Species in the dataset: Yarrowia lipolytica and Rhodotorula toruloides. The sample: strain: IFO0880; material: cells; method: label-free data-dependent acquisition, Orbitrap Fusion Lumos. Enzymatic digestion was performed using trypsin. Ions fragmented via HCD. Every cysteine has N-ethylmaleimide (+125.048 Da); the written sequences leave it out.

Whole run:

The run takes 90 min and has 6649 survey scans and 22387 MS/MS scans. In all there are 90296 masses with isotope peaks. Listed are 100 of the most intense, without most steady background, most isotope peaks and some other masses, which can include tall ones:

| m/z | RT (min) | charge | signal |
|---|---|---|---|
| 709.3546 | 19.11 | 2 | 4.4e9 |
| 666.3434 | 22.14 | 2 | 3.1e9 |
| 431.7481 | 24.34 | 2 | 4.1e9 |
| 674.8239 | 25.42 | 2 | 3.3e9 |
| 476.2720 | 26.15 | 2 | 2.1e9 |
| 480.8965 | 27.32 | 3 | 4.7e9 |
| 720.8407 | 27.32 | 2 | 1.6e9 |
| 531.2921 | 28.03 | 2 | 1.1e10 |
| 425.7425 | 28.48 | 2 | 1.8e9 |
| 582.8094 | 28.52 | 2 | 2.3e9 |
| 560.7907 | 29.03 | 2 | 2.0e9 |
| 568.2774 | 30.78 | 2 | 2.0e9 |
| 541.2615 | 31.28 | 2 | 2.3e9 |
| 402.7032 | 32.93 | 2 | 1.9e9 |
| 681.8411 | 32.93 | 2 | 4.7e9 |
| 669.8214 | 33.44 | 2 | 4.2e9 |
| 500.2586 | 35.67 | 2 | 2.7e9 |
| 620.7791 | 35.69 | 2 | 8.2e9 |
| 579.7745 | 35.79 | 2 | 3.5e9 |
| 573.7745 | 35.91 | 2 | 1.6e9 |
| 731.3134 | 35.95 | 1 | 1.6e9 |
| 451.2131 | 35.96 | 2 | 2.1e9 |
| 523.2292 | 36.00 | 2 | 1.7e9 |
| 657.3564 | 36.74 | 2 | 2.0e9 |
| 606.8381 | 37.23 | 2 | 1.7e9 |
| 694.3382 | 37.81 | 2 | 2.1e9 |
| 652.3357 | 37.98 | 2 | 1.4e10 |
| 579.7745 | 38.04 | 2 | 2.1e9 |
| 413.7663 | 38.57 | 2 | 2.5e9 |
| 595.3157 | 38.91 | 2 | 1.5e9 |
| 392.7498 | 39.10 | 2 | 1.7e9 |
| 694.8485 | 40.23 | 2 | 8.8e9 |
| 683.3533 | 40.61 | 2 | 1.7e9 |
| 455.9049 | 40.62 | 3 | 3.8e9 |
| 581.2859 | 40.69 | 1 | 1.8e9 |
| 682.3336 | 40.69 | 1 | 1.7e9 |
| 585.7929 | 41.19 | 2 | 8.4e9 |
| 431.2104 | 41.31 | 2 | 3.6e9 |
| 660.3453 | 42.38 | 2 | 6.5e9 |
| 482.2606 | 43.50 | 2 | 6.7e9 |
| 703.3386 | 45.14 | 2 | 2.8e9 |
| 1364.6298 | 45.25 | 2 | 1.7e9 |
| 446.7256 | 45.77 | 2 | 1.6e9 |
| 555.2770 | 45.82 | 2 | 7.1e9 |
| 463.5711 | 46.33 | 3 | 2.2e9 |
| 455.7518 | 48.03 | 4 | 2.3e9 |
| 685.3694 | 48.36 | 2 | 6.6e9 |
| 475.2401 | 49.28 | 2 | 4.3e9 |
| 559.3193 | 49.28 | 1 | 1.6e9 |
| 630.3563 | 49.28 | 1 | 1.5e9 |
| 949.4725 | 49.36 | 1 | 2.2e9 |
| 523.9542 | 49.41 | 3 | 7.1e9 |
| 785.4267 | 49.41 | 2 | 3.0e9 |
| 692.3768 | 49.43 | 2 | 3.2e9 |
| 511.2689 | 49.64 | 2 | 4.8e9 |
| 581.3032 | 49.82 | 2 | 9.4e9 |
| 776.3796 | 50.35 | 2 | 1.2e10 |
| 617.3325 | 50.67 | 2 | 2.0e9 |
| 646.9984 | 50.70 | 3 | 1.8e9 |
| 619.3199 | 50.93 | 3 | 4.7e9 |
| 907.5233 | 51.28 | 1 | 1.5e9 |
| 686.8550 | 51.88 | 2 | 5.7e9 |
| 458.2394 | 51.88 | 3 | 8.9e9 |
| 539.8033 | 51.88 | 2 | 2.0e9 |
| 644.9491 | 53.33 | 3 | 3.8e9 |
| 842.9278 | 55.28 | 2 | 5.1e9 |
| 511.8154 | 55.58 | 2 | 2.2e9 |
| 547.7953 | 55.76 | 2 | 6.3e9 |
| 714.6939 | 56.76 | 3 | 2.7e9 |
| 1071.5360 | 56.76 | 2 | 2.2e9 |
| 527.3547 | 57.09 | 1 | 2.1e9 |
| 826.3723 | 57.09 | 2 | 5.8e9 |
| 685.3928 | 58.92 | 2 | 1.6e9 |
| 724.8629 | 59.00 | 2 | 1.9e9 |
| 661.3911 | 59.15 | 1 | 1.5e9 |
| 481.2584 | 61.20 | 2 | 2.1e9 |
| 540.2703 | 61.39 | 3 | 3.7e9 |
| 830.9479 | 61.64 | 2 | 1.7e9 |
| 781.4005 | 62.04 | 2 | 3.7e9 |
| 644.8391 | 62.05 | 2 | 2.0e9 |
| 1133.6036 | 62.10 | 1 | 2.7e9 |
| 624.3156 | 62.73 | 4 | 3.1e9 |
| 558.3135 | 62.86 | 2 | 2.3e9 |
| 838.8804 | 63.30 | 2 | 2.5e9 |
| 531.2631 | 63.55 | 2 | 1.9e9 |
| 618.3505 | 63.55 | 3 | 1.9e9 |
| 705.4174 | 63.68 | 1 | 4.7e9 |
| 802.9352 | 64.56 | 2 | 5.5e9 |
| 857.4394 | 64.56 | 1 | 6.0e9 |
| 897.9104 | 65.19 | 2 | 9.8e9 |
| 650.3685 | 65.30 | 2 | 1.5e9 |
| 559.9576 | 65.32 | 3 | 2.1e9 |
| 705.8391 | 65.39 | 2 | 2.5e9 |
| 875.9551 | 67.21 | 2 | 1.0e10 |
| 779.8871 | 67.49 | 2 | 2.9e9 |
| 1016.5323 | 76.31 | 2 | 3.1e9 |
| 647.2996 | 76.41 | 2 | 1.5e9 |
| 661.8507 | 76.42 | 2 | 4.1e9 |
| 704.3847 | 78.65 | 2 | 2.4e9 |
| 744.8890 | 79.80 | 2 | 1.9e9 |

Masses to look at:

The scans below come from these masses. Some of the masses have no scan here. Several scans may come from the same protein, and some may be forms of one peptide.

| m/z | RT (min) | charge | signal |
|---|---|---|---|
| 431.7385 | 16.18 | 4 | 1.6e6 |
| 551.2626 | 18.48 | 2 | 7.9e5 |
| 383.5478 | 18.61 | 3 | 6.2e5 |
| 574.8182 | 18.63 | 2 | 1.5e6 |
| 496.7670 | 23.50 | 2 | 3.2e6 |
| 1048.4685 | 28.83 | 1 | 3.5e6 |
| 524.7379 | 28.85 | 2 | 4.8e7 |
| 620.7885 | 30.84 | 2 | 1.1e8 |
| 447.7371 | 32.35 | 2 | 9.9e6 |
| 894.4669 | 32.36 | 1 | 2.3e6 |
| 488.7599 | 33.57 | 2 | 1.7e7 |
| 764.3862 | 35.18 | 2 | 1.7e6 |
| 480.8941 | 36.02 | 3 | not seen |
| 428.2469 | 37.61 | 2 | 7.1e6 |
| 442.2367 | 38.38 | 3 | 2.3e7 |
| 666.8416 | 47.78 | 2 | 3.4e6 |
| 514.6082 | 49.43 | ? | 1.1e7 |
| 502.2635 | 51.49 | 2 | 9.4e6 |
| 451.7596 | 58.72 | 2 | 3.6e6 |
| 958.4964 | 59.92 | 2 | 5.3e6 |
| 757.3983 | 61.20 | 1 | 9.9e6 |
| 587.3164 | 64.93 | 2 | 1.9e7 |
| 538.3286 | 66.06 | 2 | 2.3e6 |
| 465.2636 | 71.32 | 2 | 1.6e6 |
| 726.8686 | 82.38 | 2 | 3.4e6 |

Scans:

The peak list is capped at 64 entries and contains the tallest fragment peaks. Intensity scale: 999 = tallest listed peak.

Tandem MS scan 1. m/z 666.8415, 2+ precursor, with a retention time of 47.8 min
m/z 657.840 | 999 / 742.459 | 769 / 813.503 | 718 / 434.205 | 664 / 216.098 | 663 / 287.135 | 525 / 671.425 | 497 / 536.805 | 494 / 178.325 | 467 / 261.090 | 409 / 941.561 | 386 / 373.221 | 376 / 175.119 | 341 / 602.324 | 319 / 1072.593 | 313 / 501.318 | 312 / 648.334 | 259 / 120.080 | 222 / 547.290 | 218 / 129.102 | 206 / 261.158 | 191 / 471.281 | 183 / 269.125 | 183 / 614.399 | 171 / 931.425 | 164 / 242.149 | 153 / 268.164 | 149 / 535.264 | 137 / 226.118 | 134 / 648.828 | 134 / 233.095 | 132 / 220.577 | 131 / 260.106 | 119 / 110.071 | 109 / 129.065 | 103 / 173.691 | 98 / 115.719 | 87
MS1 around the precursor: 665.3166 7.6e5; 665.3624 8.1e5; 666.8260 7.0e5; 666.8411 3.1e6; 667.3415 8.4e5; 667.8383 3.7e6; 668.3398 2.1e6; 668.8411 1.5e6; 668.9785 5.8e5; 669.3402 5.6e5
Interpreted peaks:
int(AG): 129.065
y1: 175.119
a2: 233.095
int(AGI): 242.149
int(MQ): 260.106
b2: 261.090
y3: 373.221
y9^2+: 471.281
y4: 501.318
y10^2+: 536.805
y11^2+: 602.324
y5: 614.399
precursor-H2O^2+: 657.840
y6: 671.425
y7: 742.459
y8: 813.503
y9: 941.561
y10: 1072.593
Likeliest peptide: EMMQAAGIKPTR
Confidence: high
Source protein: BY PROTMAP: gi|342319080|gb|EGU11031.1| putative Microtubule-associated protein [Rhodotorula glutinis ATCC 204091] (FGENESH: predicted gene_3.180, A0A0K3CAH9)

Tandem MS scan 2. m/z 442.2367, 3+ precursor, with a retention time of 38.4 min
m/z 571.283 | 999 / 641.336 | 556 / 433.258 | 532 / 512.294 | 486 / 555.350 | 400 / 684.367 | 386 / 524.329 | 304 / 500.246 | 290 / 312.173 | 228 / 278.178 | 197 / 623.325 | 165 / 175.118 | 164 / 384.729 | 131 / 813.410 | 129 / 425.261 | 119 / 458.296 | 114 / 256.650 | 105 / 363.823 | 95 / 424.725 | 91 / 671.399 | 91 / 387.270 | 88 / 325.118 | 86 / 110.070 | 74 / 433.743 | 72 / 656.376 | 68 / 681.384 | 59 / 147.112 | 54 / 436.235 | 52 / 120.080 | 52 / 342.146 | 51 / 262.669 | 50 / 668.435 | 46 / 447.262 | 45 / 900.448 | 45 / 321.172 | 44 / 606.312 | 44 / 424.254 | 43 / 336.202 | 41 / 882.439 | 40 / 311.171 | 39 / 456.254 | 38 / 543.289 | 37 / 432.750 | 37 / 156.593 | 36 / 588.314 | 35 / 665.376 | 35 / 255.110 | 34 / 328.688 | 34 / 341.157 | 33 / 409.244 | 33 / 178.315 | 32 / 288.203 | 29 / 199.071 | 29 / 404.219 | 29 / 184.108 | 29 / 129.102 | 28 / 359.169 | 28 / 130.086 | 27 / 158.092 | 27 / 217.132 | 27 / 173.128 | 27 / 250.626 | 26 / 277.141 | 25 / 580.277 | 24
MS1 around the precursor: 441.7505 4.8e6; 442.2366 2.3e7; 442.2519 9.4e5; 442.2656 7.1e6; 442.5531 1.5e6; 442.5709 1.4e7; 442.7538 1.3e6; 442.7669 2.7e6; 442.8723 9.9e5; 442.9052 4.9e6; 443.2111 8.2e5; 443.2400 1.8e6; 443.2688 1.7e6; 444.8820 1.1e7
Interpreted peaks:
imm. H: 110.070
y2^2+: 156.593
y1-NH3: 158.092
y1: 175.118
b3-H2O^2+: 184.108
b4^2+: 250.626
b2-NH3: 255.110
y4^2+: 256.650
b5-H2O^2+: 277.141
y5^2+: 321.172
y3: 425.261
precursor-H2O^3+: 436.235
int(RIDA): 456.254
b4: 500.246
y4: 512.294
a5: 543.289
b5: 571.283
y5-H2O: 623.325
y5: 641.336
a6: 656.376
b6: 684.367
b7: 813.410
b8-H2O: 882.439
b8: 900.448
Likeliest peptide: DRIDAIESLHR
Confidence: high
Source protein: AAA protein C-terminal winged helix domain-containing protein (FGENESH: predicted gene_2.458, A0A0K3C976)

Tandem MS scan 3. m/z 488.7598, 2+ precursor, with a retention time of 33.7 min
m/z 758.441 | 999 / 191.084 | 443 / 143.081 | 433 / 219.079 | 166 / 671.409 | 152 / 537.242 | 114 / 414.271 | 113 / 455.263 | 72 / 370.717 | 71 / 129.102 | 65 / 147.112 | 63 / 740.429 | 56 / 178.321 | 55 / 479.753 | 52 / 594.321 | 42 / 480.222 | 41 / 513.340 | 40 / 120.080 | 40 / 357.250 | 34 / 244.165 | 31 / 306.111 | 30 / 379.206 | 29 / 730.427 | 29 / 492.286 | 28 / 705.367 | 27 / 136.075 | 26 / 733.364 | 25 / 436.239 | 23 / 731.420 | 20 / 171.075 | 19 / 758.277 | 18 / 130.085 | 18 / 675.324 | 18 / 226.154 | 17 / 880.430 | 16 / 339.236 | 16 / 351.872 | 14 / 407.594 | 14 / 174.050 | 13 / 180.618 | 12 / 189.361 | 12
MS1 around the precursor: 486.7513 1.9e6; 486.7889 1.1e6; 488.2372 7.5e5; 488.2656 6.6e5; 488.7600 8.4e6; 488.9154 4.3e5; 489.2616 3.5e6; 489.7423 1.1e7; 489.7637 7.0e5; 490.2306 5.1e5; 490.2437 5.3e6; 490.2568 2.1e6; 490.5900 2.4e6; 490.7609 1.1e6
Interpreted peaks:
y1-H2O: 129.102
y1-NH3: 130.085
y1: 147.112
a2: 191.084
b2: 219.079
b3: 306.111
y3: 357.250
y8-H2O^2+: 370.717
y4: 414.271
y9-H2O^2+: 436.239
precursor-H2O^2+: 479.753
y5: 513.340
y7: 671.409
y8-H2O: 740.429
y8: 758.441
Likeliest peptide: SMSGTVGPIK
Confidence: high
Source protein: 5-aminolevulinate synthase (FGENESH: predicted gene_1.272, A0A0K3CB84)

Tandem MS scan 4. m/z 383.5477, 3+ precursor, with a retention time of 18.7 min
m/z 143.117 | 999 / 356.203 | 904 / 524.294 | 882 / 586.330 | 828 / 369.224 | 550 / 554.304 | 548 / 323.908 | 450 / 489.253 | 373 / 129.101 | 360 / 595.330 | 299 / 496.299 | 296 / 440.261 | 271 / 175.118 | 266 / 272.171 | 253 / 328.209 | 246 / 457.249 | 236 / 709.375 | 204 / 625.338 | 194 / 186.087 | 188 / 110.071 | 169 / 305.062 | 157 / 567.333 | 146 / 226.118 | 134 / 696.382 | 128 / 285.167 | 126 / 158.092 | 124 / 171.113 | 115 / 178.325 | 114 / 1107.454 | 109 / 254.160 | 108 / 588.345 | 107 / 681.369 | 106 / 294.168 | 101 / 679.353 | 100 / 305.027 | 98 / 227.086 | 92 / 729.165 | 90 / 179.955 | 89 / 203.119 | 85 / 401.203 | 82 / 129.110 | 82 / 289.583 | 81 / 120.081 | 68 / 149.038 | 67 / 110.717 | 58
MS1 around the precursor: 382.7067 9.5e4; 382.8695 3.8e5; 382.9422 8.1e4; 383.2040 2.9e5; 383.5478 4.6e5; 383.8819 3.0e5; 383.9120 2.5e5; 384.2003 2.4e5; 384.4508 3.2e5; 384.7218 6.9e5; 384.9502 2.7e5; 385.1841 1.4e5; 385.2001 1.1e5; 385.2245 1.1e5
Interpreted peaks:
int(AN-CO): 158.092
int(AN): 186.087
int(GAP): 226.118
y2-H2O: 254.160
y2: 272.171
b3: 285.167
a4: 328.209
b4: 356.203
y3: 369.224
y4: 440.261
a6: 496.299
b6: 524.294
y5: 554.304
a7: 567.333
b7: 595.330
y6: 625.338
y7-NH3: 679.353
y7: 696.382
b8: 709.375
Likeliest peptide: RAGAPAANAPRP
Confidence: high
Source protein: Putative tRNA (cytidine(32)/guanosine(34)-2'-O)-methyltransferase (FGENESH: predicted gene_12.218, A0A0K3CNC7)

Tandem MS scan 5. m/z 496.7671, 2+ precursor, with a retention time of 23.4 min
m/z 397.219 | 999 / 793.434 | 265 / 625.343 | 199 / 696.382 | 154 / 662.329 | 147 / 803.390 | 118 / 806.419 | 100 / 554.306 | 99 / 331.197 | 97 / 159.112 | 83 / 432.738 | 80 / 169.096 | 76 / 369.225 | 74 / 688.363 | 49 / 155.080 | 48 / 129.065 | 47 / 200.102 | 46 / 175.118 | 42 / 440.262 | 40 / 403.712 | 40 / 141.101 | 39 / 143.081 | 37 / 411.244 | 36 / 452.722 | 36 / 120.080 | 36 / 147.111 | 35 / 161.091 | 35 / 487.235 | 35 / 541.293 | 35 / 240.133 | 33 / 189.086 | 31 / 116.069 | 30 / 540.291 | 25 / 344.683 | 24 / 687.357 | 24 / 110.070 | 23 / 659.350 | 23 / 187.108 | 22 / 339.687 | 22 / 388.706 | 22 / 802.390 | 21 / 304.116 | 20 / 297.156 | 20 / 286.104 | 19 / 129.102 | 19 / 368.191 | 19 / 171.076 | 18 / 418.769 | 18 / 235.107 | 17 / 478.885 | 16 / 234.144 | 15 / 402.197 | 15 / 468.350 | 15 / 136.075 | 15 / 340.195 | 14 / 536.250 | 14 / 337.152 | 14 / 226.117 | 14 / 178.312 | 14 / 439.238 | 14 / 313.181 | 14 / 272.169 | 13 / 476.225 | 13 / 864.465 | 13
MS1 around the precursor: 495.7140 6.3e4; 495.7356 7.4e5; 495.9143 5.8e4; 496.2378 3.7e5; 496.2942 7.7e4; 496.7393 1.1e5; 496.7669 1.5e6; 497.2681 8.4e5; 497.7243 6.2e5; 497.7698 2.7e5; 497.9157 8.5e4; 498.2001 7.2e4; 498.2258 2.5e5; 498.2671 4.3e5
Relative to scan 4, the neutral mass is about 156.10 Da lighter. Shared peaks include that scan's y2, y3, y4, y5, y6 and y7. Shifted by that mass: scan 4's b3 to 129.065 (b2 here), b4 to 200.102 (b3 here), b6 to 368.191 (b5 here), b7 to 439.238 (b6 here).
Interpreted peaks:
y1: 116.069
b2: 129.065
int(AP-CO): 141.101
int(AA): 143.081
int(AP): 169.096
b3: 200.102
int(GAP): 226.117
int(APA): 240.133
y2: 272.169
b4: 297.156
b5: 368.191
y3: 369.225
y8-NH3^2+: 388.706
y8^2+: 397.219
y9^2+: 432.738
b6: 439.238
y4: 440.262
b7-NH3: 536.250
y5: 554.306
y6: 625.343
y7: 696.382
y8: 793.434
y9: 864.465
Likeliest peptide: AGAPAANAPRP
Confidence: high
Source protein: Putative tRNA (cytidine(32)/guanosine(34)-2'-O)-methyltransferase (FGENESH: predicted gene_12.218, A0A0K3CNC7)

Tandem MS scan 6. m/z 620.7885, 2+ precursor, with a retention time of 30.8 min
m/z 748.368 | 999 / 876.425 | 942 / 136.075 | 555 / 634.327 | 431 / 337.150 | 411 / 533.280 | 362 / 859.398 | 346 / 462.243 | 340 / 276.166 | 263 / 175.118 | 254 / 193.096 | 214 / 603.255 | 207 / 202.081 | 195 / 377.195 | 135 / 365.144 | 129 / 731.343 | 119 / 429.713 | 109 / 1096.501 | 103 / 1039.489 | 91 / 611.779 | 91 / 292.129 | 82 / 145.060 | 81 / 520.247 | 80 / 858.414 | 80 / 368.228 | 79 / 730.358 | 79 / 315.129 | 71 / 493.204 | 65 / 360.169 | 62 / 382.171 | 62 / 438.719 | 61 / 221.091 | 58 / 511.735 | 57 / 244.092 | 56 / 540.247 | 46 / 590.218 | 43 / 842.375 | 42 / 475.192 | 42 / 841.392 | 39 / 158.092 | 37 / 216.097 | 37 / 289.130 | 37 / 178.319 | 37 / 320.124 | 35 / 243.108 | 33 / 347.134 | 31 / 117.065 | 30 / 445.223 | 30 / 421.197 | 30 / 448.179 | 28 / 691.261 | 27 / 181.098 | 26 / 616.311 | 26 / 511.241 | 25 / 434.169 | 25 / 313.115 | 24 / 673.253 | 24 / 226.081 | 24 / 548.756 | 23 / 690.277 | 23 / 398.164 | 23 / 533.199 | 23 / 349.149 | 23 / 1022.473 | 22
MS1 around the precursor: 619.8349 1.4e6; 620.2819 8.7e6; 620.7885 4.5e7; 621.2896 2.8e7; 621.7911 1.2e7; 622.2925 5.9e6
Interpreted peaks:
a2: 117.065
imm. Y: 136.075
b2: 145.060
y1-NH3: 158.092
y1: 175.118
int(GY-CO): 193.096
b3: 202.081
int(NT): 216.097
int(GY): 221.091
int(QN): 243.108
y2: 276.166
int(YQ): 292.129
a4: 337.150
b4-H2O: 347.134
int(GYQ): 349.149
b4: 365.144
y7-H2O^2+: 429.713
y7^2+: 438.719
y3: 462.243
b5-H2O: 475.192
b5: 493.204
y8-H2O^2+: 511.241
y8-NH3^2+: 511.735
y8^2+: 520.247
y4: 533.280
y9-NH3^2+: 540.247
y9^2+: 548.756
b6-NH3: 590.218
precursor-H2O^2+: 611.779
y5-H2O: 616.311
y5: 634.327
b7-H2O: 690.277
b7-NH3: 691.261
y6-H2O: 730.358
y6-NH3: 731.343
y6: 748.368
y7-H2O: 858.414
y7-NH3: 859.398
y7: 876.425
y8-NH3: 1022.473
y8: 1039.489
y9: 1096.501
Likeliest peptide: SGGYQNTAWTR
Confidence: high
Source protein: Phosphoglycerate mutase (AAT19DRAFT_10898, A0A2S9ZYD9)

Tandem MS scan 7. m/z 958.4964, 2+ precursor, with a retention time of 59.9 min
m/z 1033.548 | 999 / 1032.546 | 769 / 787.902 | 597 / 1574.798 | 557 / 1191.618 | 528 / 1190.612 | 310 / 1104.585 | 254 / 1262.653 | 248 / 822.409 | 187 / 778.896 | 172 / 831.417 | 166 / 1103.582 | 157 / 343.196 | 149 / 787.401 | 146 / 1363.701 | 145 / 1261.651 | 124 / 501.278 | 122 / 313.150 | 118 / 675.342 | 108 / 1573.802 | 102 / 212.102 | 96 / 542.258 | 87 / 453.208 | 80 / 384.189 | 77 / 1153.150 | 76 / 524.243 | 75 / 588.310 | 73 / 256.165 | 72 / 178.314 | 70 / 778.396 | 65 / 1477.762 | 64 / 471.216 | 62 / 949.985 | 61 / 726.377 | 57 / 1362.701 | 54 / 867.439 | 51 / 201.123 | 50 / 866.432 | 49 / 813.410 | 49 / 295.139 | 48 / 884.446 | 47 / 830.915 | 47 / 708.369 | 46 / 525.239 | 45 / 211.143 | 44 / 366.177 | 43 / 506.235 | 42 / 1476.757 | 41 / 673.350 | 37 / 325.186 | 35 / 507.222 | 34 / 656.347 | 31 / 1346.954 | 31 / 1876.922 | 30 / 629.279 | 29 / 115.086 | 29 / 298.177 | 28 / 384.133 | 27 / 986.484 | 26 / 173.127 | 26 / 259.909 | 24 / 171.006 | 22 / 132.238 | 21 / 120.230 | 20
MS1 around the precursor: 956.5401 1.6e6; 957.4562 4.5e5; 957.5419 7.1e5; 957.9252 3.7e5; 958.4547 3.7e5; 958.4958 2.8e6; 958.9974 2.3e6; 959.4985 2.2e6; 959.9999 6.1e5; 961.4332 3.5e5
Interpreted peaks:
a2: 115.086
b3: 256.165
int(PNT-H2O): 295.139
int(LSP): 298.177
int(PNT): 313.150
b4-H2O: 325.186
b4: 343.196
int(PNTA): 384.189
int(PNTAS): 471.216
y5: 501.278
int(PNTASA): 542.258
y6: 588.310
y7: 675.342
b8-H2O: 708.369
b8: 726.377
y16-H2O^2+: 778.396
y16^2+: 787.401
b9: 813.410
y8: 822.409
y17^2+: 830.915
b10-H2O: 866.432
b10-H2O isotope: 867.439
b10: 884.446
precursor-NH3^2+: 949.985
y10: 1032.546
y11: 1103.582
y12: 1190.612
y13: 1261.651
y14: 1362.701
y16: 1573.802
Likeliest peptide: AALSPNTASAPIFSSPSAAR
Confidence: high
Source protein: BY PROTMAP: gi|647400045|emb|CDR45150.1| RHTO0S10e05556g1_1 [Rhodosporidium toruloides] (FGENESH: predicted gene_6.174, A0A0K3CJP9)

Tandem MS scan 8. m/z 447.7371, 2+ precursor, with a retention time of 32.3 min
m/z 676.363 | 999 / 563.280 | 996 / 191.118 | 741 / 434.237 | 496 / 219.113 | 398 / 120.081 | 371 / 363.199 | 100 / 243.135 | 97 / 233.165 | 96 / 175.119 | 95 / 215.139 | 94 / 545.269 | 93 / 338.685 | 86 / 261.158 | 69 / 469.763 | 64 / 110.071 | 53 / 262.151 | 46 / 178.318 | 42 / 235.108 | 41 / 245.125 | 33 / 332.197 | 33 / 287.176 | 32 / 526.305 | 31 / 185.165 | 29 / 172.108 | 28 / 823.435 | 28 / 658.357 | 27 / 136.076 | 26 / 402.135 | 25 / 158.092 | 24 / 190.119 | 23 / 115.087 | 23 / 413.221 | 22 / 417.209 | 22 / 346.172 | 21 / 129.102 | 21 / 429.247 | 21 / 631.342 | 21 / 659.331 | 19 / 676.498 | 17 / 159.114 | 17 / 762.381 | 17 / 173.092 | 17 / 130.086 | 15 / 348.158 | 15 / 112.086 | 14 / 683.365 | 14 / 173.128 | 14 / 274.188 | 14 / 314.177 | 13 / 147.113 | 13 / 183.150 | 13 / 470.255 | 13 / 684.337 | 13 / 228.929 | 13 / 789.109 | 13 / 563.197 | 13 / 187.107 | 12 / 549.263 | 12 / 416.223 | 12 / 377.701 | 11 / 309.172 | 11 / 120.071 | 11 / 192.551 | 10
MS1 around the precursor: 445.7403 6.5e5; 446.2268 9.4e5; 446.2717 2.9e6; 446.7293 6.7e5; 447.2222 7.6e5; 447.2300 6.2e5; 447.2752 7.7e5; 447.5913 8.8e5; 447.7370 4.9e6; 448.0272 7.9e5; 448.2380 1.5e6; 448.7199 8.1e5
Interpreted peaks:
imm. R-NH3: 112.086
imm. F: 120.081
y1-NH3: 158.092
int(AT): 173.092
y1: 175.119
a2: 191.118
int(IE-CO): 215.139
b2: 219.113
int(FI-CO): 233.165
int(IE): 243.135
y2-NH3: 245.125
int(FI): 261.158
y2: 262.151
b3: 332.197
y6^2+: 338.685
y3-NH3: 346.172
y3: 363.199
y4-H2O: 416.223
y4-NH3: 417.209
y4: 434.237
y5-H2O: 545.269
y5: 563.280
y6-H2O: 658.357
y6-NH3: 659.331
y6: 676.363
y7: 823.435
Likeliest peptide: AFIEATSR
Confidence: high
Source protein: Secretory pathway protein Sec39-domain containing protein (AAT19DRAFT_12344, A0A2T0AG03)

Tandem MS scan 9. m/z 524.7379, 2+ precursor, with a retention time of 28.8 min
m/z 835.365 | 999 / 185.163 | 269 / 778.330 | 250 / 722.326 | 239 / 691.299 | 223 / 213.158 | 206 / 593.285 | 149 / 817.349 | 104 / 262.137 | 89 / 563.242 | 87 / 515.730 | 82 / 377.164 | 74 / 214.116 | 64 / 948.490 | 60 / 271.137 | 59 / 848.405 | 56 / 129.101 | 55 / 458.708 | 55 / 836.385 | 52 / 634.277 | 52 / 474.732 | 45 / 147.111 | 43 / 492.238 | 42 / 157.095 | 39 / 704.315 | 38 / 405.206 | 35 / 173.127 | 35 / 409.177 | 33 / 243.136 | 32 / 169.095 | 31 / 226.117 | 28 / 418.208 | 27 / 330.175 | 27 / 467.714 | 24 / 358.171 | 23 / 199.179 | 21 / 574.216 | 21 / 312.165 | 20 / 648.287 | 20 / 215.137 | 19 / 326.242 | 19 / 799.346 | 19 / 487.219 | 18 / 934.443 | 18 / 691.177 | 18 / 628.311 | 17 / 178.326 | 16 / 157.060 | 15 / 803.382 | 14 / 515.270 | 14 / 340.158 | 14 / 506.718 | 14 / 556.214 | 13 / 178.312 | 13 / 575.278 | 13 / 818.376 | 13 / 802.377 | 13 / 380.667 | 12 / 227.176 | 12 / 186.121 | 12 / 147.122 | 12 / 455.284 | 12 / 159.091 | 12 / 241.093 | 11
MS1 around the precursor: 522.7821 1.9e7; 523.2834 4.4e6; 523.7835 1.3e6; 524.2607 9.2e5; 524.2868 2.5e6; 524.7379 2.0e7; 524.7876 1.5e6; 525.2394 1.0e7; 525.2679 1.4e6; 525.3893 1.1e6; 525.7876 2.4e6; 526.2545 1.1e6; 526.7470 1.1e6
Interpreted peaks:
y1-H2O: 129.101
y1: 147.111
int(GV): 157.095
imm. W: 159.091
a3: 186.121
b3: 214.116
y2: 262.137
b4: 271.137
a5: 330.175
b5-H2O: 340.158
b5: 358.171
y3: 377.164
y7-H2O^2+: 380.667
y8-H2O^2+: 409.177
y9-H2O^2+: 458.708
y9^2+: 467.714
y10-H2O^2+: 487.219
precursor-H2O^2+: 515.730
y4: 563.242
y5: 634.277
y6: 691.299
y7: 778.330
y8-H2O: 817.349
Likeliest peptide: GGVGSGAWDDK
Confidence: high
Source protein: Phosphoglycerate mutase (AAT19DRAFT_10898, A0A2S9ZYD9)

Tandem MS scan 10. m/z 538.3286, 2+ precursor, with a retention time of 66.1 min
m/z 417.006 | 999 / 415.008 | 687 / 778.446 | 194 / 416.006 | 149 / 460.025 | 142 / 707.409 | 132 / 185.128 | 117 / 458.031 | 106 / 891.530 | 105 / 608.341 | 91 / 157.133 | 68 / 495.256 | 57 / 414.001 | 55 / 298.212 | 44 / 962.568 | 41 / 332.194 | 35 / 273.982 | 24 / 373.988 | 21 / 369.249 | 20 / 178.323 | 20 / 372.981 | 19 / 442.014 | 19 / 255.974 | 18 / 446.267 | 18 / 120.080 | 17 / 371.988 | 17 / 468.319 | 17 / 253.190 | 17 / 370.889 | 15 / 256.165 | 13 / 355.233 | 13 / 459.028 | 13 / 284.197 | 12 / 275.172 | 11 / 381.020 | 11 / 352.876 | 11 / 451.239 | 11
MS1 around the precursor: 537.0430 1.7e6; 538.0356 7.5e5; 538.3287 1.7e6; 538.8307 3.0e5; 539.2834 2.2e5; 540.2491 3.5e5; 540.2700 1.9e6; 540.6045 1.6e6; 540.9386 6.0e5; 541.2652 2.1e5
Interpreted peaks:
a2: 157.133
b2: 185.128
int(AIA): 256.165
y3: 275.172
int(IAV): 284.197
b3: 298.212
y4: 332.194
int(AIAV): 355.233
b4: 369.249
y9^2+: 446.267
b5: 468.319
y5: 495.256
y6: 608.341
y7: 707.409
y8: 778.446
y9: 891.530
y10: 962.568
Likeliest peptide: LAIAVLYGAGK
Confidence: high
Source protein: Secretory pathway protein Sec39-domain containing protein (AAT19DRAFT_12344, A0A2T0AG03)

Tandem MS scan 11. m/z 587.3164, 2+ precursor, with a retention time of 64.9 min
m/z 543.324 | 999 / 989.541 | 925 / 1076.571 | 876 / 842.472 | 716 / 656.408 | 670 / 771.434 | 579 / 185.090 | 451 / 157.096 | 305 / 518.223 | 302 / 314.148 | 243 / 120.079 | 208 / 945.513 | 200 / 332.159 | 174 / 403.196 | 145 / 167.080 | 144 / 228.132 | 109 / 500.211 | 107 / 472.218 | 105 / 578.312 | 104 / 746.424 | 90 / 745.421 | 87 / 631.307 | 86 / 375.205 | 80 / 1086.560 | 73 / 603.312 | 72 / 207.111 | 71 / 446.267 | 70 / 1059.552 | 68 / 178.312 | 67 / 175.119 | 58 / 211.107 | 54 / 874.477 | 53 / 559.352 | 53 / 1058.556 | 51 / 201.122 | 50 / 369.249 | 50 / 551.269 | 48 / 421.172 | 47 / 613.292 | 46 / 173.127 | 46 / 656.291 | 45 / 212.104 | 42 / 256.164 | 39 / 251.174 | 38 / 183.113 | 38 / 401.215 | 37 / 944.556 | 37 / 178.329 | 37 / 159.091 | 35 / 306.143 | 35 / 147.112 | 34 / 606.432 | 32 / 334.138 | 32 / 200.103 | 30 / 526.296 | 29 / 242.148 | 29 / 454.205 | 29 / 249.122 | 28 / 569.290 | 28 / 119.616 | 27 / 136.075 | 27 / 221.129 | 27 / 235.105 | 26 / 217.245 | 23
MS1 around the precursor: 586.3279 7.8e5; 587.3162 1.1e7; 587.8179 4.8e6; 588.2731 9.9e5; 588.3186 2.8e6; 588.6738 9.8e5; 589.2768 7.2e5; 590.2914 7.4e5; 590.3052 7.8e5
Interpreted peaks:
imm. F: 120.079
a2: 157.096
b2-H2O: 167.080
y1: 175.119
b2: 185.090
int(SFA): 306.143
b3-H2O: 314.148
b3: 332.159
int(FAD): 334.138
b4: 403.196
int(SFAD): 421.172
y4: 446.267
b5-H2O: 500.211
b5: 518.223
y5-NH3: 526.296
y5: 543.324
precursor-H2O^2+: 578.312
a6: 603.312
b6-H2O: 613.292
b6: 631.307
y6: 656.408
y7: 771.434
y8: 842.472
y9: 989.541
y10-H2O: 1058.556
y10-NH3: 1059.552
y10: 1076.571
Likeliest peptide: PSFADLPTGLR
Confidence: high
Source protein: Pumilio homology domain family member 3 (FGENESH: predicted gene_3.535, A0A0K3CBF8)

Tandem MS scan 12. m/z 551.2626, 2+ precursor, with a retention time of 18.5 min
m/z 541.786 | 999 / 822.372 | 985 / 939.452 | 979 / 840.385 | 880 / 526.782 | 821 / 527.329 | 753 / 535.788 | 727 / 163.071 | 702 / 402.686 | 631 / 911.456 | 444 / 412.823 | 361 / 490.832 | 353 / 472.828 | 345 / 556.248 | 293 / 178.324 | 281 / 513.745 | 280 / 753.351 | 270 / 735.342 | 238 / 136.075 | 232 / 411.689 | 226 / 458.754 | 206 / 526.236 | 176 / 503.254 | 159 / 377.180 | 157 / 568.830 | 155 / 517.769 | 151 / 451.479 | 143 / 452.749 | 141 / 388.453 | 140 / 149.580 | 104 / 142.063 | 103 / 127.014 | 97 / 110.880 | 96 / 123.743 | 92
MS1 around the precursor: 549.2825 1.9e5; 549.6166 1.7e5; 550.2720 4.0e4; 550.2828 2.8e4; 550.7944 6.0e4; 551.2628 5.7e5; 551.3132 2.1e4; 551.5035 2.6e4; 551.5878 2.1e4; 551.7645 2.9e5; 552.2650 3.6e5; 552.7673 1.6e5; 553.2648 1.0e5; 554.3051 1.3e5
Interpreted peaks:
imm. Y: 136.075
y2: 163.071
b7^2+: 377.180
b8-H2O^2+: 411.689
b5: 503.254
b10^2+: 513.745
b7-H2O: 735.342
b7: 753.351
b8-H2O: 822.372
b8: 840.385
a9: 911.456
b9: 939.452
Likeliest peptide: RGTTSYSSVSG
Confidence: high
Source protein: Uncharacterized protein (Rt10032_c01g0056, A0A511K6R4)

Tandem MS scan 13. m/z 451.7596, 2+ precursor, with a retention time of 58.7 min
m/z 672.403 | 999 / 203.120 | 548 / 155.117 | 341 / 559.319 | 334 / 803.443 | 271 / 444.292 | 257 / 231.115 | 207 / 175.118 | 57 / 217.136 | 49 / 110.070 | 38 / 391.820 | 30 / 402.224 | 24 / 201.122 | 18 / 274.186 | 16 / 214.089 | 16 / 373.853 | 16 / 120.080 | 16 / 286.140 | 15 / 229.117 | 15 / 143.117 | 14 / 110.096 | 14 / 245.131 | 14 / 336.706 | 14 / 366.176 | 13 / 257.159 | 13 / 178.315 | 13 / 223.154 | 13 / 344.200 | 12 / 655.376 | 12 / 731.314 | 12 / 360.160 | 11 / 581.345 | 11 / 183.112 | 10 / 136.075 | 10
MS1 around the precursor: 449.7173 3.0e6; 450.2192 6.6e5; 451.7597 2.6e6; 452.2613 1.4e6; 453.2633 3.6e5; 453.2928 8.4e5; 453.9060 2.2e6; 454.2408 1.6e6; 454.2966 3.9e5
Interpreted peaks:
y1: 175.118
int(LD-CO): 201.122
a2: 203.120
int(ML-CO): 217.136
int(LD): 229.117
b2: 231.115
int(ML): 245.131
y2-NH3: 257.159
y2: 274.186
int(LDG): 286.140
y6^2+: 336.706
b3: 344.200
int(MLD): 360.160
y7^2+: 402.224
y4: 444.292
y5: 559.319
y6-NH3: 655.376
y6: 672.403
y7: 803.443
Likeliest peptide: VMLDGLVR
Confidence: high
Source protein: BY PROTMAP: gi|342319080|gb|EGU11031.1| putative Microtubule-associated protein [Rhodotorula glutinis ATCC 204091] (FGENESH: predicted gene_3.180, A0A0K3CAH9)

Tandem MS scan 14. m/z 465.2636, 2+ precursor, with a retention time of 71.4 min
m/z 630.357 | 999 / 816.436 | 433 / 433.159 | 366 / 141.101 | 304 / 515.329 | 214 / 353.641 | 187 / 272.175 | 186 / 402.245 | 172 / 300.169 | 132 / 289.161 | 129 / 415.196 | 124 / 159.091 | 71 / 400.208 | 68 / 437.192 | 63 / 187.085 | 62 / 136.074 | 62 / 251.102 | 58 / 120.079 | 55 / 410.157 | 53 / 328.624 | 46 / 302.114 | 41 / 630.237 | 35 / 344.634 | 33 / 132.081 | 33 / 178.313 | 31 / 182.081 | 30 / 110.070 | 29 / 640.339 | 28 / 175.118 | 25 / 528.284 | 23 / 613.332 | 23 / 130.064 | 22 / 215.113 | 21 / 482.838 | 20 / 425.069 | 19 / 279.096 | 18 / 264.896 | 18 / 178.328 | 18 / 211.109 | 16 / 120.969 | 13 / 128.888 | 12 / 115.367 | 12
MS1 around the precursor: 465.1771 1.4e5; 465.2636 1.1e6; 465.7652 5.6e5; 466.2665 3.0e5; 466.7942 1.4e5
Interpreted peaks:
imm. W: 159.091
y1: 175.118
y2-NH3: 215.113
a2: 272.175
y3: 289.161
b2: 300.169
int(WD): 302.114
y7-NH3^2+: 400.208
y4: 402.245
b3: 415.196
y5: 515.329
b4: 528.284
y6-NH3: 613.332
y6: 630.357
y7: 816.436
Likeliest peptide: IWDLLGGR
Confidence: high
Source protein: AAA protein C-terminal winged helix domain-containing protein (FGENESH: predicted gene_2.458, A0A0K3C976)

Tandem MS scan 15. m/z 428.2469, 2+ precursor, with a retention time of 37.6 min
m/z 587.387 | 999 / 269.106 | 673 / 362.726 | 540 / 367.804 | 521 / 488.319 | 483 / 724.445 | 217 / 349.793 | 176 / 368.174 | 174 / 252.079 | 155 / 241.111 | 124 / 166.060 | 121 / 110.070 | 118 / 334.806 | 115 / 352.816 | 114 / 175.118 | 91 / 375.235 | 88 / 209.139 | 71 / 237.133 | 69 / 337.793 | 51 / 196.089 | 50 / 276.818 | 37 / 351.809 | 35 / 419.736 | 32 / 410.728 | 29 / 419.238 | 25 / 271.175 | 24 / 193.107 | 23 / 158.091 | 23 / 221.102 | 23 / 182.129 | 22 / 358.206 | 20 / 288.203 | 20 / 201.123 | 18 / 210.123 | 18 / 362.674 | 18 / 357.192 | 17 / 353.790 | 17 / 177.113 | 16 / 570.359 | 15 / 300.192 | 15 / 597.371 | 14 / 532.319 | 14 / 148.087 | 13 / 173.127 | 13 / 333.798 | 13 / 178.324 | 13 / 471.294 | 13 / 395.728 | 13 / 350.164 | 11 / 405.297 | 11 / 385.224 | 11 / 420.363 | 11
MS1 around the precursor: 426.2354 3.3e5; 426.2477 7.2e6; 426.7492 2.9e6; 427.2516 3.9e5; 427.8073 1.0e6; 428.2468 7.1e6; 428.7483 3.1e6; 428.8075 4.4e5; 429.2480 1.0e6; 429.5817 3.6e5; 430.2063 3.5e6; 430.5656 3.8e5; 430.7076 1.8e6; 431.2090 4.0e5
Interpreted peaks:
imm. H: 110.070
y1-NH3: 158.091
int(LS-CO): 173.127
y1: 175.118
int(LS): 201.123
int(HV-CO): 209.139
int(HV): 237.133
a2: 241.111
b2: 269.106
y2-NH3: 271.175
y2: 288.203
int(VLS): 300.192
b3-H2O: 350.164
y3-NH3: 358.206
y6^2+: 362.726
b3: 368.174
y3: 375.235
precursor-H2O^2+: 419.238
precursor-NH3^2+: 419.736
y4-NH3: 471.294
y4: 488.319
y5-NH3: 570.359
y5: 587.387
y6: 724.445
Likeliest peptide: MHVLSIR
Confidence: high
Source protein: AAA protein C-terminal winged helix domain-containing protein (FGENESH: predicted gene_2.458, A0A0K3C976)

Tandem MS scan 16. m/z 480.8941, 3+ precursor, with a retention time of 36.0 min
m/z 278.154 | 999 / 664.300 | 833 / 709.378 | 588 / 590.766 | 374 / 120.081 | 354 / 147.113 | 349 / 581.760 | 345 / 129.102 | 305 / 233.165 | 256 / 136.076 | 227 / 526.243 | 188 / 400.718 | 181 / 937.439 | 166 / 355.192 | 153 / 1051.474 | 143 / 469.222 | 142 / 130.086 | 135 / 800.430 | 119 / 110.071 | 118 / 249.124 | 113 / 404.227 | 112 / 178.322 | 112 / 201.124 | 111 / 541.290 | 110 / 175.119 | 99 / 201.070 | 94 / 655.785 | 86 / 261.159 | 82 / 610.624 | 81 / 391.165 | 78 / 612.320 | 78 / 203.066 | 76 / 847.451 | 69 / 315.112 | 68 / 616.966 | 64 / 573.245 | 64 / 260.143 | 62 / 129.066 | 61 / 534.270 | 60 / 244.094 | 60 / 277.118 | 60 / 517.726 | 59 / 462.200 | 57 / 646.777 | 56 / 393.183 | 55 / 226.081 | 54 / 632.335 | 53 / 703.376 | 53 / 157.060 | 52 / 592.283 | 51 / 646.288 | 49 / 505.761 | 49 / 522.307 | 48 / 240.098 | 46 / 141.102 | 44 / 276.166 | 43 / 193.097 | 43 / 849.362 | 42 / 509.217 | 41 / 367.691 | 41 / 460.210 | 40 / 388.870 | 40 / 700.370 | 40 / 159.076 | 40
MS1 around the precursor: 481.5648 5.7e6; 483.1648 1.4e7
Interpreted peaks:
imm. H: 110.071
imm. F: 120.081
y1: 175.119
int(EN-H2O): 226.081
a2: 233.165
int(EN): 244.094
int(FE-CO): 249.124
b2: 261.159
y2: 276.166
int(FE): 277.118
y6^2+: 355.192
int(FEN): 391.165
y3: 404.227
y7-H2O^2+: 460.210
y7^2+: 469.222
y8-NH3^2+: 517.726
y8^2+: 526.243
y4: 541.290
y9-H2O^2+: 581.760
y9^2+: 590.766
y5: 612.320
y10-NH3^2+: 655.785
y10^2+: 664.300
y6: 709.378
y7: 937.439
y8: 1051.474
Likeliest peptide: IFENCPAHQTR
Confidence: high
Source protein: Pumilio homology domain family member 3 (FGENESH: predicted gene_3.535, A0A0K3CBF8)

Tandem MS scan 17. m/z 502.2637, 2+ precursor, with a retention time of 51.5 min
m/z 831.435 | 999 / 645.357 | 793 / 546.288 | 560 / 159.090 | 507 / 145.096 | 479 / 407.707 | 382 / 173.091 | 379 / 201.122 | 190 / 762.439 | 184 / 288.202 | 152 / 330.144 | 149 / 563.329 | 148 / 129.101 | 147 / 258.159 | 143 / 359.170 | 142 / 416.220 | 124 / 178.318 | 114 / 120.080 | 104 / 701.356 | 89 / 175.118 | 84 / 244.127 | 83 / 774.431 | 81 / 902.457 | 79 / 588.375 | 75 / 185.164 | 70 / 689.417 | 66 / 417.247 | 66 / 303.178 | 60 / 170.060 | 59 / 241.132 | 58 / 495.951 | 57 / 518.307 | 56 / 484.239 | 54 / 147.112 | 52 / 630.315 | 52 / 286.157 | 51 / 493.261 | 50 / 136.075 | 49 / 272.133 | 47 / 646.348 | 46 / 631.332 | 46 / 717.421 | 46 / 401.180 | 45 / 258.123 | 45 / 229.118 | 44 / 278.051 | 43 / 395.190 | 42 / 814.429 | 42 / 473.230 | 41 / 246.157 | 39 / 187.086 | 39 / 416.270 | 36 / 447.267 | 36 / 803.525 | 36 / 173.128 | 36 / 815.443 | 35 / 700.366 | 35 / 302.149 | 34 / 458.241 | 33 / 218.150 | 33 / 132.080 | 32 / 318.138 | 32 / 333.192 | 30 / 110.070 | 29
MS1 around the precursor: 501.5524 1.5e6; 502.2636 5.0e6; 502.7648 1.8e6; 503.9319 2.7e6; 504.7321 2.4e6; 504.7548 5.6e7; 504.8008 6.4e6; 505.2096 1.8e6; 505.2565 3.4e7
Interpreted peaks:
a2: 145.096
imm. W: 159.090
b2: 173.091
y1: 175.118
int(VE-CO): 201.122
int(VE): 229.118
int(AW): 258.123
y2: 288.202
b3: 359.170
y6-NH3^2+: 407.707
y6^2+: 416.220
y3: 417.247
b4: 458.241
precursor-H2O^2+: 493.261
y4: 546.288
y5: 645.357
y6: 831.435
y7: 902.457
Likeliest peptide: TAWVEELR
Confidence: high
Source protein: BY PROTMAP: gi|647400045|emb|CDR45150.1| RHTO0S10e05556g1_1 [Rhodosporidium toruloides] (FGENESH: predicted gene_6.174, A0A0K3CJP9)

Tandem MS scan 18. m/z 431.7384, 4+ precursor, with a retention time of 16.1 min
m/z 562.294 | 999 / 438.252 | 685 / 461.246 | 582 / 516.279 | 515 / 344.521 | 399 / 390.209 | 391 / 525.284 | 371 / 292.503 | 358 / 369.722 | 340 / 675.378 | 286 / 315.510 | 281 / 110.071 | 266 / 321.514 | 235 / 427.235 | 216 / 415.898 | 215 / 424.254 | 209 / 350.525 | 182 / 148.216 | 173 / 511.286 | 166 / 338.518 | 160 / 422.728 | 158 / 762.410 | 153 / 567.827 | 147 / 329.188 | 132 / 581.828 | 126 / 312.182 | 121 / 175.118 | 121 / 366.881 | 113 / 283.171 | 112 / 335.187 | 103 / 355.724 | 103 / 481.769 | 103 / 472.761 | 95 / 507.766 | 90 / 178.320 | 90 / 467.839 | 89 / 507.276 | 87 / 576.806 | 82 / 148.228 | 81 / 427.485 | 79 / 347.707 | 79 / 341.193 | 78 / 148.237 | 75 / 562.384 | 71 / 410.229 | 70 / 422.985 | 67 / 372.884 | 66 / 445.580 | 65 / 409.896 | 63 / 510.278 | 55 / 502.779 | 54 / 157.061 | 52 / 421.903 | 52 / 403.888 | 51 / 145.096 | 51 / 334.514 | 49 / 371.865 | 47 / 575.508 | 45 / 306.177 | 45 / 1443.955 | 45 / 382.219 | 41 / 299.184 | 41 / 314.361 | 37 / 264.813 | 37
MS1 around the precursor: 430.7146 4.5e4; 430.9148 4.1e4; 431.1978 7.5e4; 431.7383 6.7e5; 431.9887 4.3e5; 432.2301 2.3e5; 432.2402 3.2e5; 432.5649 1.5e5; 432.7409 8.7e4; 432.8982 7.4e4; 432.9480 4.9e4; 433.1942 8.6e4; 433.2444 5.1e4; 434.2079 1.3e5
Interpreted peaks:
imm. H: 110.071
y1: 175.118
b7^3+: 292.503
b8^3+: 321.514
y6-H2O^2+: 329.188
b9^3+: 350.525
b6^2+: 369.722
y3: 390.209
b11^3+: 421.903
precursor-H2O^4+: 427.235
precursor-NH3^4+: 427.485
b7^2+: 438.252
b12^3+: 445.580
y4: 461.246
b8-H2O^2+: 472.761
b8^2+: 481.769
b4-NH3: 507.276
b9-H2O^2+: 516.279
b9^2+: 525.284
y5: 562.294
b10^2+: 581.828
y6: 675.378
y7: 762.410
Likeliest peptide: RRPNTLHSSLTASQR
Confidence: high
Source protein: BY PROTMAP: gi|342319080|gb|EGU11031.1| putative Microtubule-associated protein [Rhodotorula glutinis ATCC 204091] (FGENESH: predicted gene_3.180, A0A0K3CAH9)

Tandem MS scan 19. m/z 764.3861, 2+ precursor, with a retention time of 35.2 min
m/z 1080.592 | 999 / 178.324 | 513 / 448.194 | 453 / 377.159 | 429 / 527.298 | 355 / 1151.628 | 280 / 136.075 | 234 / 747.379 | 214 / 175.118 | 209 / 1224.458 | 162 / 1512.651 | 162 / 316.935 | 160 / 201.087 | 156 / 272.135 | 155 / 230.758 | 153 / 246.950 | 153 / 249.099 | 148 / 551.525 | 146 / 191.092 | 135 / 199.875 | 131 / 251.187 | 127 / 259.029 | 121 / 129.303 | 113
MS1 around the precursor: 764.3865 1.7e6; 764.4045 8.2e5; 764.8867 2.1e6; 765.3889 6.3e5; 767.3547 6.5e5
Interpreted peaks:
y1: 175.118
b2: 249.099
b3: 377.159
b4: 448.194
y5: 527.298
y11: 1080.592
y12: 1151.628
Likeliest peptide: (-17.03)-QHQAPNGATLPASPR
Confidence: fairly high
Source protein: BY PROTMAP: gi|647400045|emb|CDR45150.1| RHTO0S10e05556g1_1 [Rhodosporidium toruloides] (FGENESH: predicted gene_6.174, A0A0K3CJP9)

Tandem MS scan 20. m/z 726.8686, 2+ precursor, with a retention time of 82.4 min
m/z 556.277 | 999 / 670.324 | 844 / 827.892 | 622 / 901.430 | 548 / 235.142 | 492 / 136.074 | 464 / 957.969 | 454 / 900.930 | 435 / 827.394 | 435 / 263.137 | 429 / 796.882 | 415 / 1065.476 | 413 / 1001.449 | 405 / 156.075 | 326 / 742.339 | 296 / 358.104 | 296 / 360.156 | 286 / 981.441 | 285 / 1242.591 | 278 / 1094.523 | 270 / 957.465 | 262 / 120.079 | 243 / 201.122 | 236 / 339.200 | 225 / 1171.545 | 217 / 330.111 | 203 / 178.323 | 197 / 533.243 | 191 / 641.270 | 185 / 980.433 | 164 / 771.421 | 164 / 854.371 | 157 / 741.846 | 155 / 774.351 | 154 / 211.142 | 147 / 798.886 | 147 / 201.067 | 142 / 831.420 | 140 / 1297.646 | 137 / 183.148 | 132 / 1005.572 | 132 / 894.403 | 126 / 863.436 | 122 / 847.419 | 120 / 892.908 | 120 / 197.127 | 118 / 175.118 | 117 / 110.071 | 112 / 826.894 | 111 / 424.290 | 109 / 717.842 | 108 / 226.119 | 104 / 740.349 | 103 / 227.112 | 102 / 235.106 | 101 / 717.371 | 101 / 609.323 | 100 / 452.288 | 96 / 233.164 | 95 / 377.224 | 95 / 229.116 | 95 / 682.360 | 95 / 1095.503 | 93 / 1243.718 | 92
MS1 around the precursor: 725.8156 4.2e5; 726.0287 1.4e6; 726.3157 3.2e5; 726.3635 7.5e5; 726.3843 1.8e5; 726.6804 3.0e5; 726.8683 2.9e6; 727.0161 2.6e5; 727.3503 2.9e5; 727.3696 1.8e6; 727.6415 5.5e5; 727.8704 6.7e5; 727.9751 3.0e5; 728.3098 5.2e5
Interpreted peaks:
imm. H: 110.071
imm. F: 120.079
y1: 156.075
a2: 183.148
b2: 211.142
int(PAG): 226.119
y2: 227.112
b4: 339.200
a5: 424.290
b5: 452.288
y5: 641.270
y12^2+: 670.324
y6: 740.349
y7: 854.371
y8: 1001.449
y10: 1171.545
y11: 1242.591
b12: 1297.646
Likeliest peptide: LPAGLFNVSCVAH
Confidence: high
Source protein: BY PROTMAP: gi|342319080|gb|EGU11031.1| putative Microtubule-associated protein [Rhodotorula glutinis ATCC 204091] (FGENESH: predicted gene_3.180, A0A0K3CAH9)

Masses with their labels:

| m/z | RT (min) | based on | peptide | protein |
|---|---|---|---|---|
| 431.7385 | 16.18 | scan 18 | RRPNTLHSSLTASQR | BY PROTMAP: gi|342319080|gb|EGU11031.1| putative Microtubule-associated protein [Rhodotorula glutinis ATCC 204091] (A0A0K3CAH9) |
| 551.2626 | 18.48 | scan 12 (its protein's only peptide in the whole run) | RGTTSYSSVSG | Uncharacterized protein (A0A511K6R4) (rests on one peptide) |
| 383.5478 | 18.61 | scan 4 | RAGAPAANAPRP | Putative tRNA (cytidine(32)/guanosine(34)-2'-O)-methyltransferase (A0A0K3CNC7) |
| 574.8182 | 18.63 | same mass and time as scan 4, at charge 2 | RAGAPAANAPRP | Putative tRNA (cytidine(32)/guanosine(34)-2'-O)-methyltransferase (A0A0K3CNC7) |
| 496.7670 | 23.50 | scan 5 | AGAPAANAPRP | Putative tRNA (cytidine(32)/guanosine(34)-2'-O)-methyltransferase (A0A0K3CNC7) |
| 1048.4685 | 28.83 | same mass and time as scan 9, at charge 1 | GGVGSGAWDDK | Phosphoglycerate mutase (A0A2S9ZYD9) |
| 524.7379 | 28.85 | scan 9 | GGVGSGAWDDK | Phosphoglycerate mutase (A0A2S9ZYD9) |
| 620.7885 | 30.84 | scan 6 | SGGYQNTAWTR | Phosphoglycerate mutase (A0A2S9ZYD9) |
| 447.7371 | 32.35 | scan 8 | AFIEATSR | Secretory pathway protein Sec39-domain containing protein (A0A2T0AG03) |
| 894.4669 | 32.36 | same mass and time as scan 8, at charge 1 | AFIEATSR | Secretory pathway protein Sec39-domain containing protein (A0A2T0AG03) |
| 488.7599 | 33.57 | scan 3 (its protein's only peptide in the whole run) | SMSGTVGPIK | 5-aminolevulinate synthase (A0A0K3CB84) (rests on one peptide) |
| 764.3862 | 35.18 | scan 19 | (-17.03)-QHQAPNGATLPASPR | BY PROTMAP: gi|647400045|emb|CDR45150.1| RHTO0S10e05556g1_1 [Rhodosporidium toruloides] (A0A0K3CJP9) |
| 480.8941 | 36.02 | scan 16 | IFENCPAHQTR | Pumilio homology domain family member 3 (A0A0K3CBF8) |
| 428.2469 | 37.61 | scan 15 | MHVLSIR | AAA protein C-terminal winged helix domain-containing protein (A0A0K3C976) |
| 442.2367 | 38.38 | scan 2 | DRIDAIESLHR | AAA protein C-terminal winged helix domain-containing protein (A0A0K3C976) |
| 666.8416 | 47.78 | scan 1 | EMMQAAGIKPTR | BY PROTMAP: gi|342319080|gb|EGU11031.1| putative Microtubule-associated protein [Rhodotorula glutinis ATCC 204091] (A0A0K3CAH9) |
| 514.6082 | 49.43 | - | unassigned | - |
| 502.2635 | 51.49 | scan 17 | TAWVEELR | BY PROTMAP: gi|647400045|emb|CDR45150.1| RHTO0S10e05556g1_1 [Rhodosporidium toruloides] (A0A0K3CJP9) |
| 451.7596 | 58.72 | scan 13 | VMLDGLVR | BY PROTMAP: gi|342319080|gb|EGU11031.1| putative Microtubule-associated protein [Rhodotorula glutinis ATCC 204091] (A0A0K3CAH9) |
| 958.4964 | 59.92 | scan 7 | AALSPNTASAPIFSSPSAAR | BY PROTMAP: gi|647400045|emb|CDR45150.1| RHTO0S10e05556g1_1 [Rhodosporidium toruloides] (A0A0K3CJP9) |
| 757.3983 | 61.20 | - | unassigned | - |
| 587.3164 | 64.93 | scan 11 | PSFADLPTGLR | Pumilio homology domain family member 3 (A0A0K3CBF8) |
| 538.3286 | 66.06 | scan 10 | LAIAVLYGAGK | Secretory pathway protein Sec39-domain containing protein (A0A2T0AG03) |
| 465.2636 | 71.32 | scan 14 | IWDLLGGR | AAA protein C-terminal winged helix domain-containing protein (A0A0K3C976) |
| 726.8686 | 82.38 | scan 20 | LPAGLFNVSCVAH | BY PROTMAP: gi|342319080|gb|EGU11031.1| putative Microtubule-associated protein [Rhodotorula glutinis ATCC 204091] (A0A0K3CAH9) |

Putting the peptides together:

- Scans 1, 13, 18 and 20: 4 peptides of BY PROTMAP: gi|342319080|gb|EGU11031.1| putative Microtubule-associated protein [Rhodotorula glutinis ATCC 204091] (FGENESH: predicted gene_3.180, A0A0K3CAH9). These scans cover residues 525-537, 962-973, 1092-1106 and 1123-1130 of its 1171 residues.
- Scans 2, 14 and 15: 3 peptides of AAA protein C-terminal winged helix domain-containing protein (FGENESH: predicted gene_2.458, A0A0K3C976). These scans cover residues 318-324, 357-364 and 531-541 of its 599 residues.
- Scans 4 and 5: 2 peptides of Putative tRNA (cytidine(32)/guanosine(34)-2'-O)-methyltransferase (FGENESH: predicted gene_12.218, A0A0K3CNC7). These scans cover residues 290-301 of its 301 residues.
- Scans 6 and 9: 2 peptides of Phosphoglycerate mutase (AAT19DRAFT_10898, A0A2S9ZYD9). These scans cover residues 278-288 and 423-433 of its 453 residues.
- Scans 7, 17 and 19: 3 peptides of BY PROTMAP: gi|647400045|emb|CDR45150.1| RHTO0S10e05556g1_1 [Rhodosporidium toruloides] (FGENESH: predicted gene_6.174, A0A0K3CJP9). These scans cover residues 197-211, 1126-1133 and 1979-1998 of its 2133 residues.
- Scans 8 and 10: 2 peptides of Secretory pathway protein Sec39-domain containing protein (AAT19DRAFT_12344, A0A2T0AG03). These scans cover residues 466-476 and 752-759 of its 1243 residues.
- Scans 11 and 16: 2 peptides of Pumilio homology domain family member 3 (FGENESH: predicted gene_3.535, A0A0K3CBF8). These scans cover residues 45-55 and 754-764 of its 949 residues.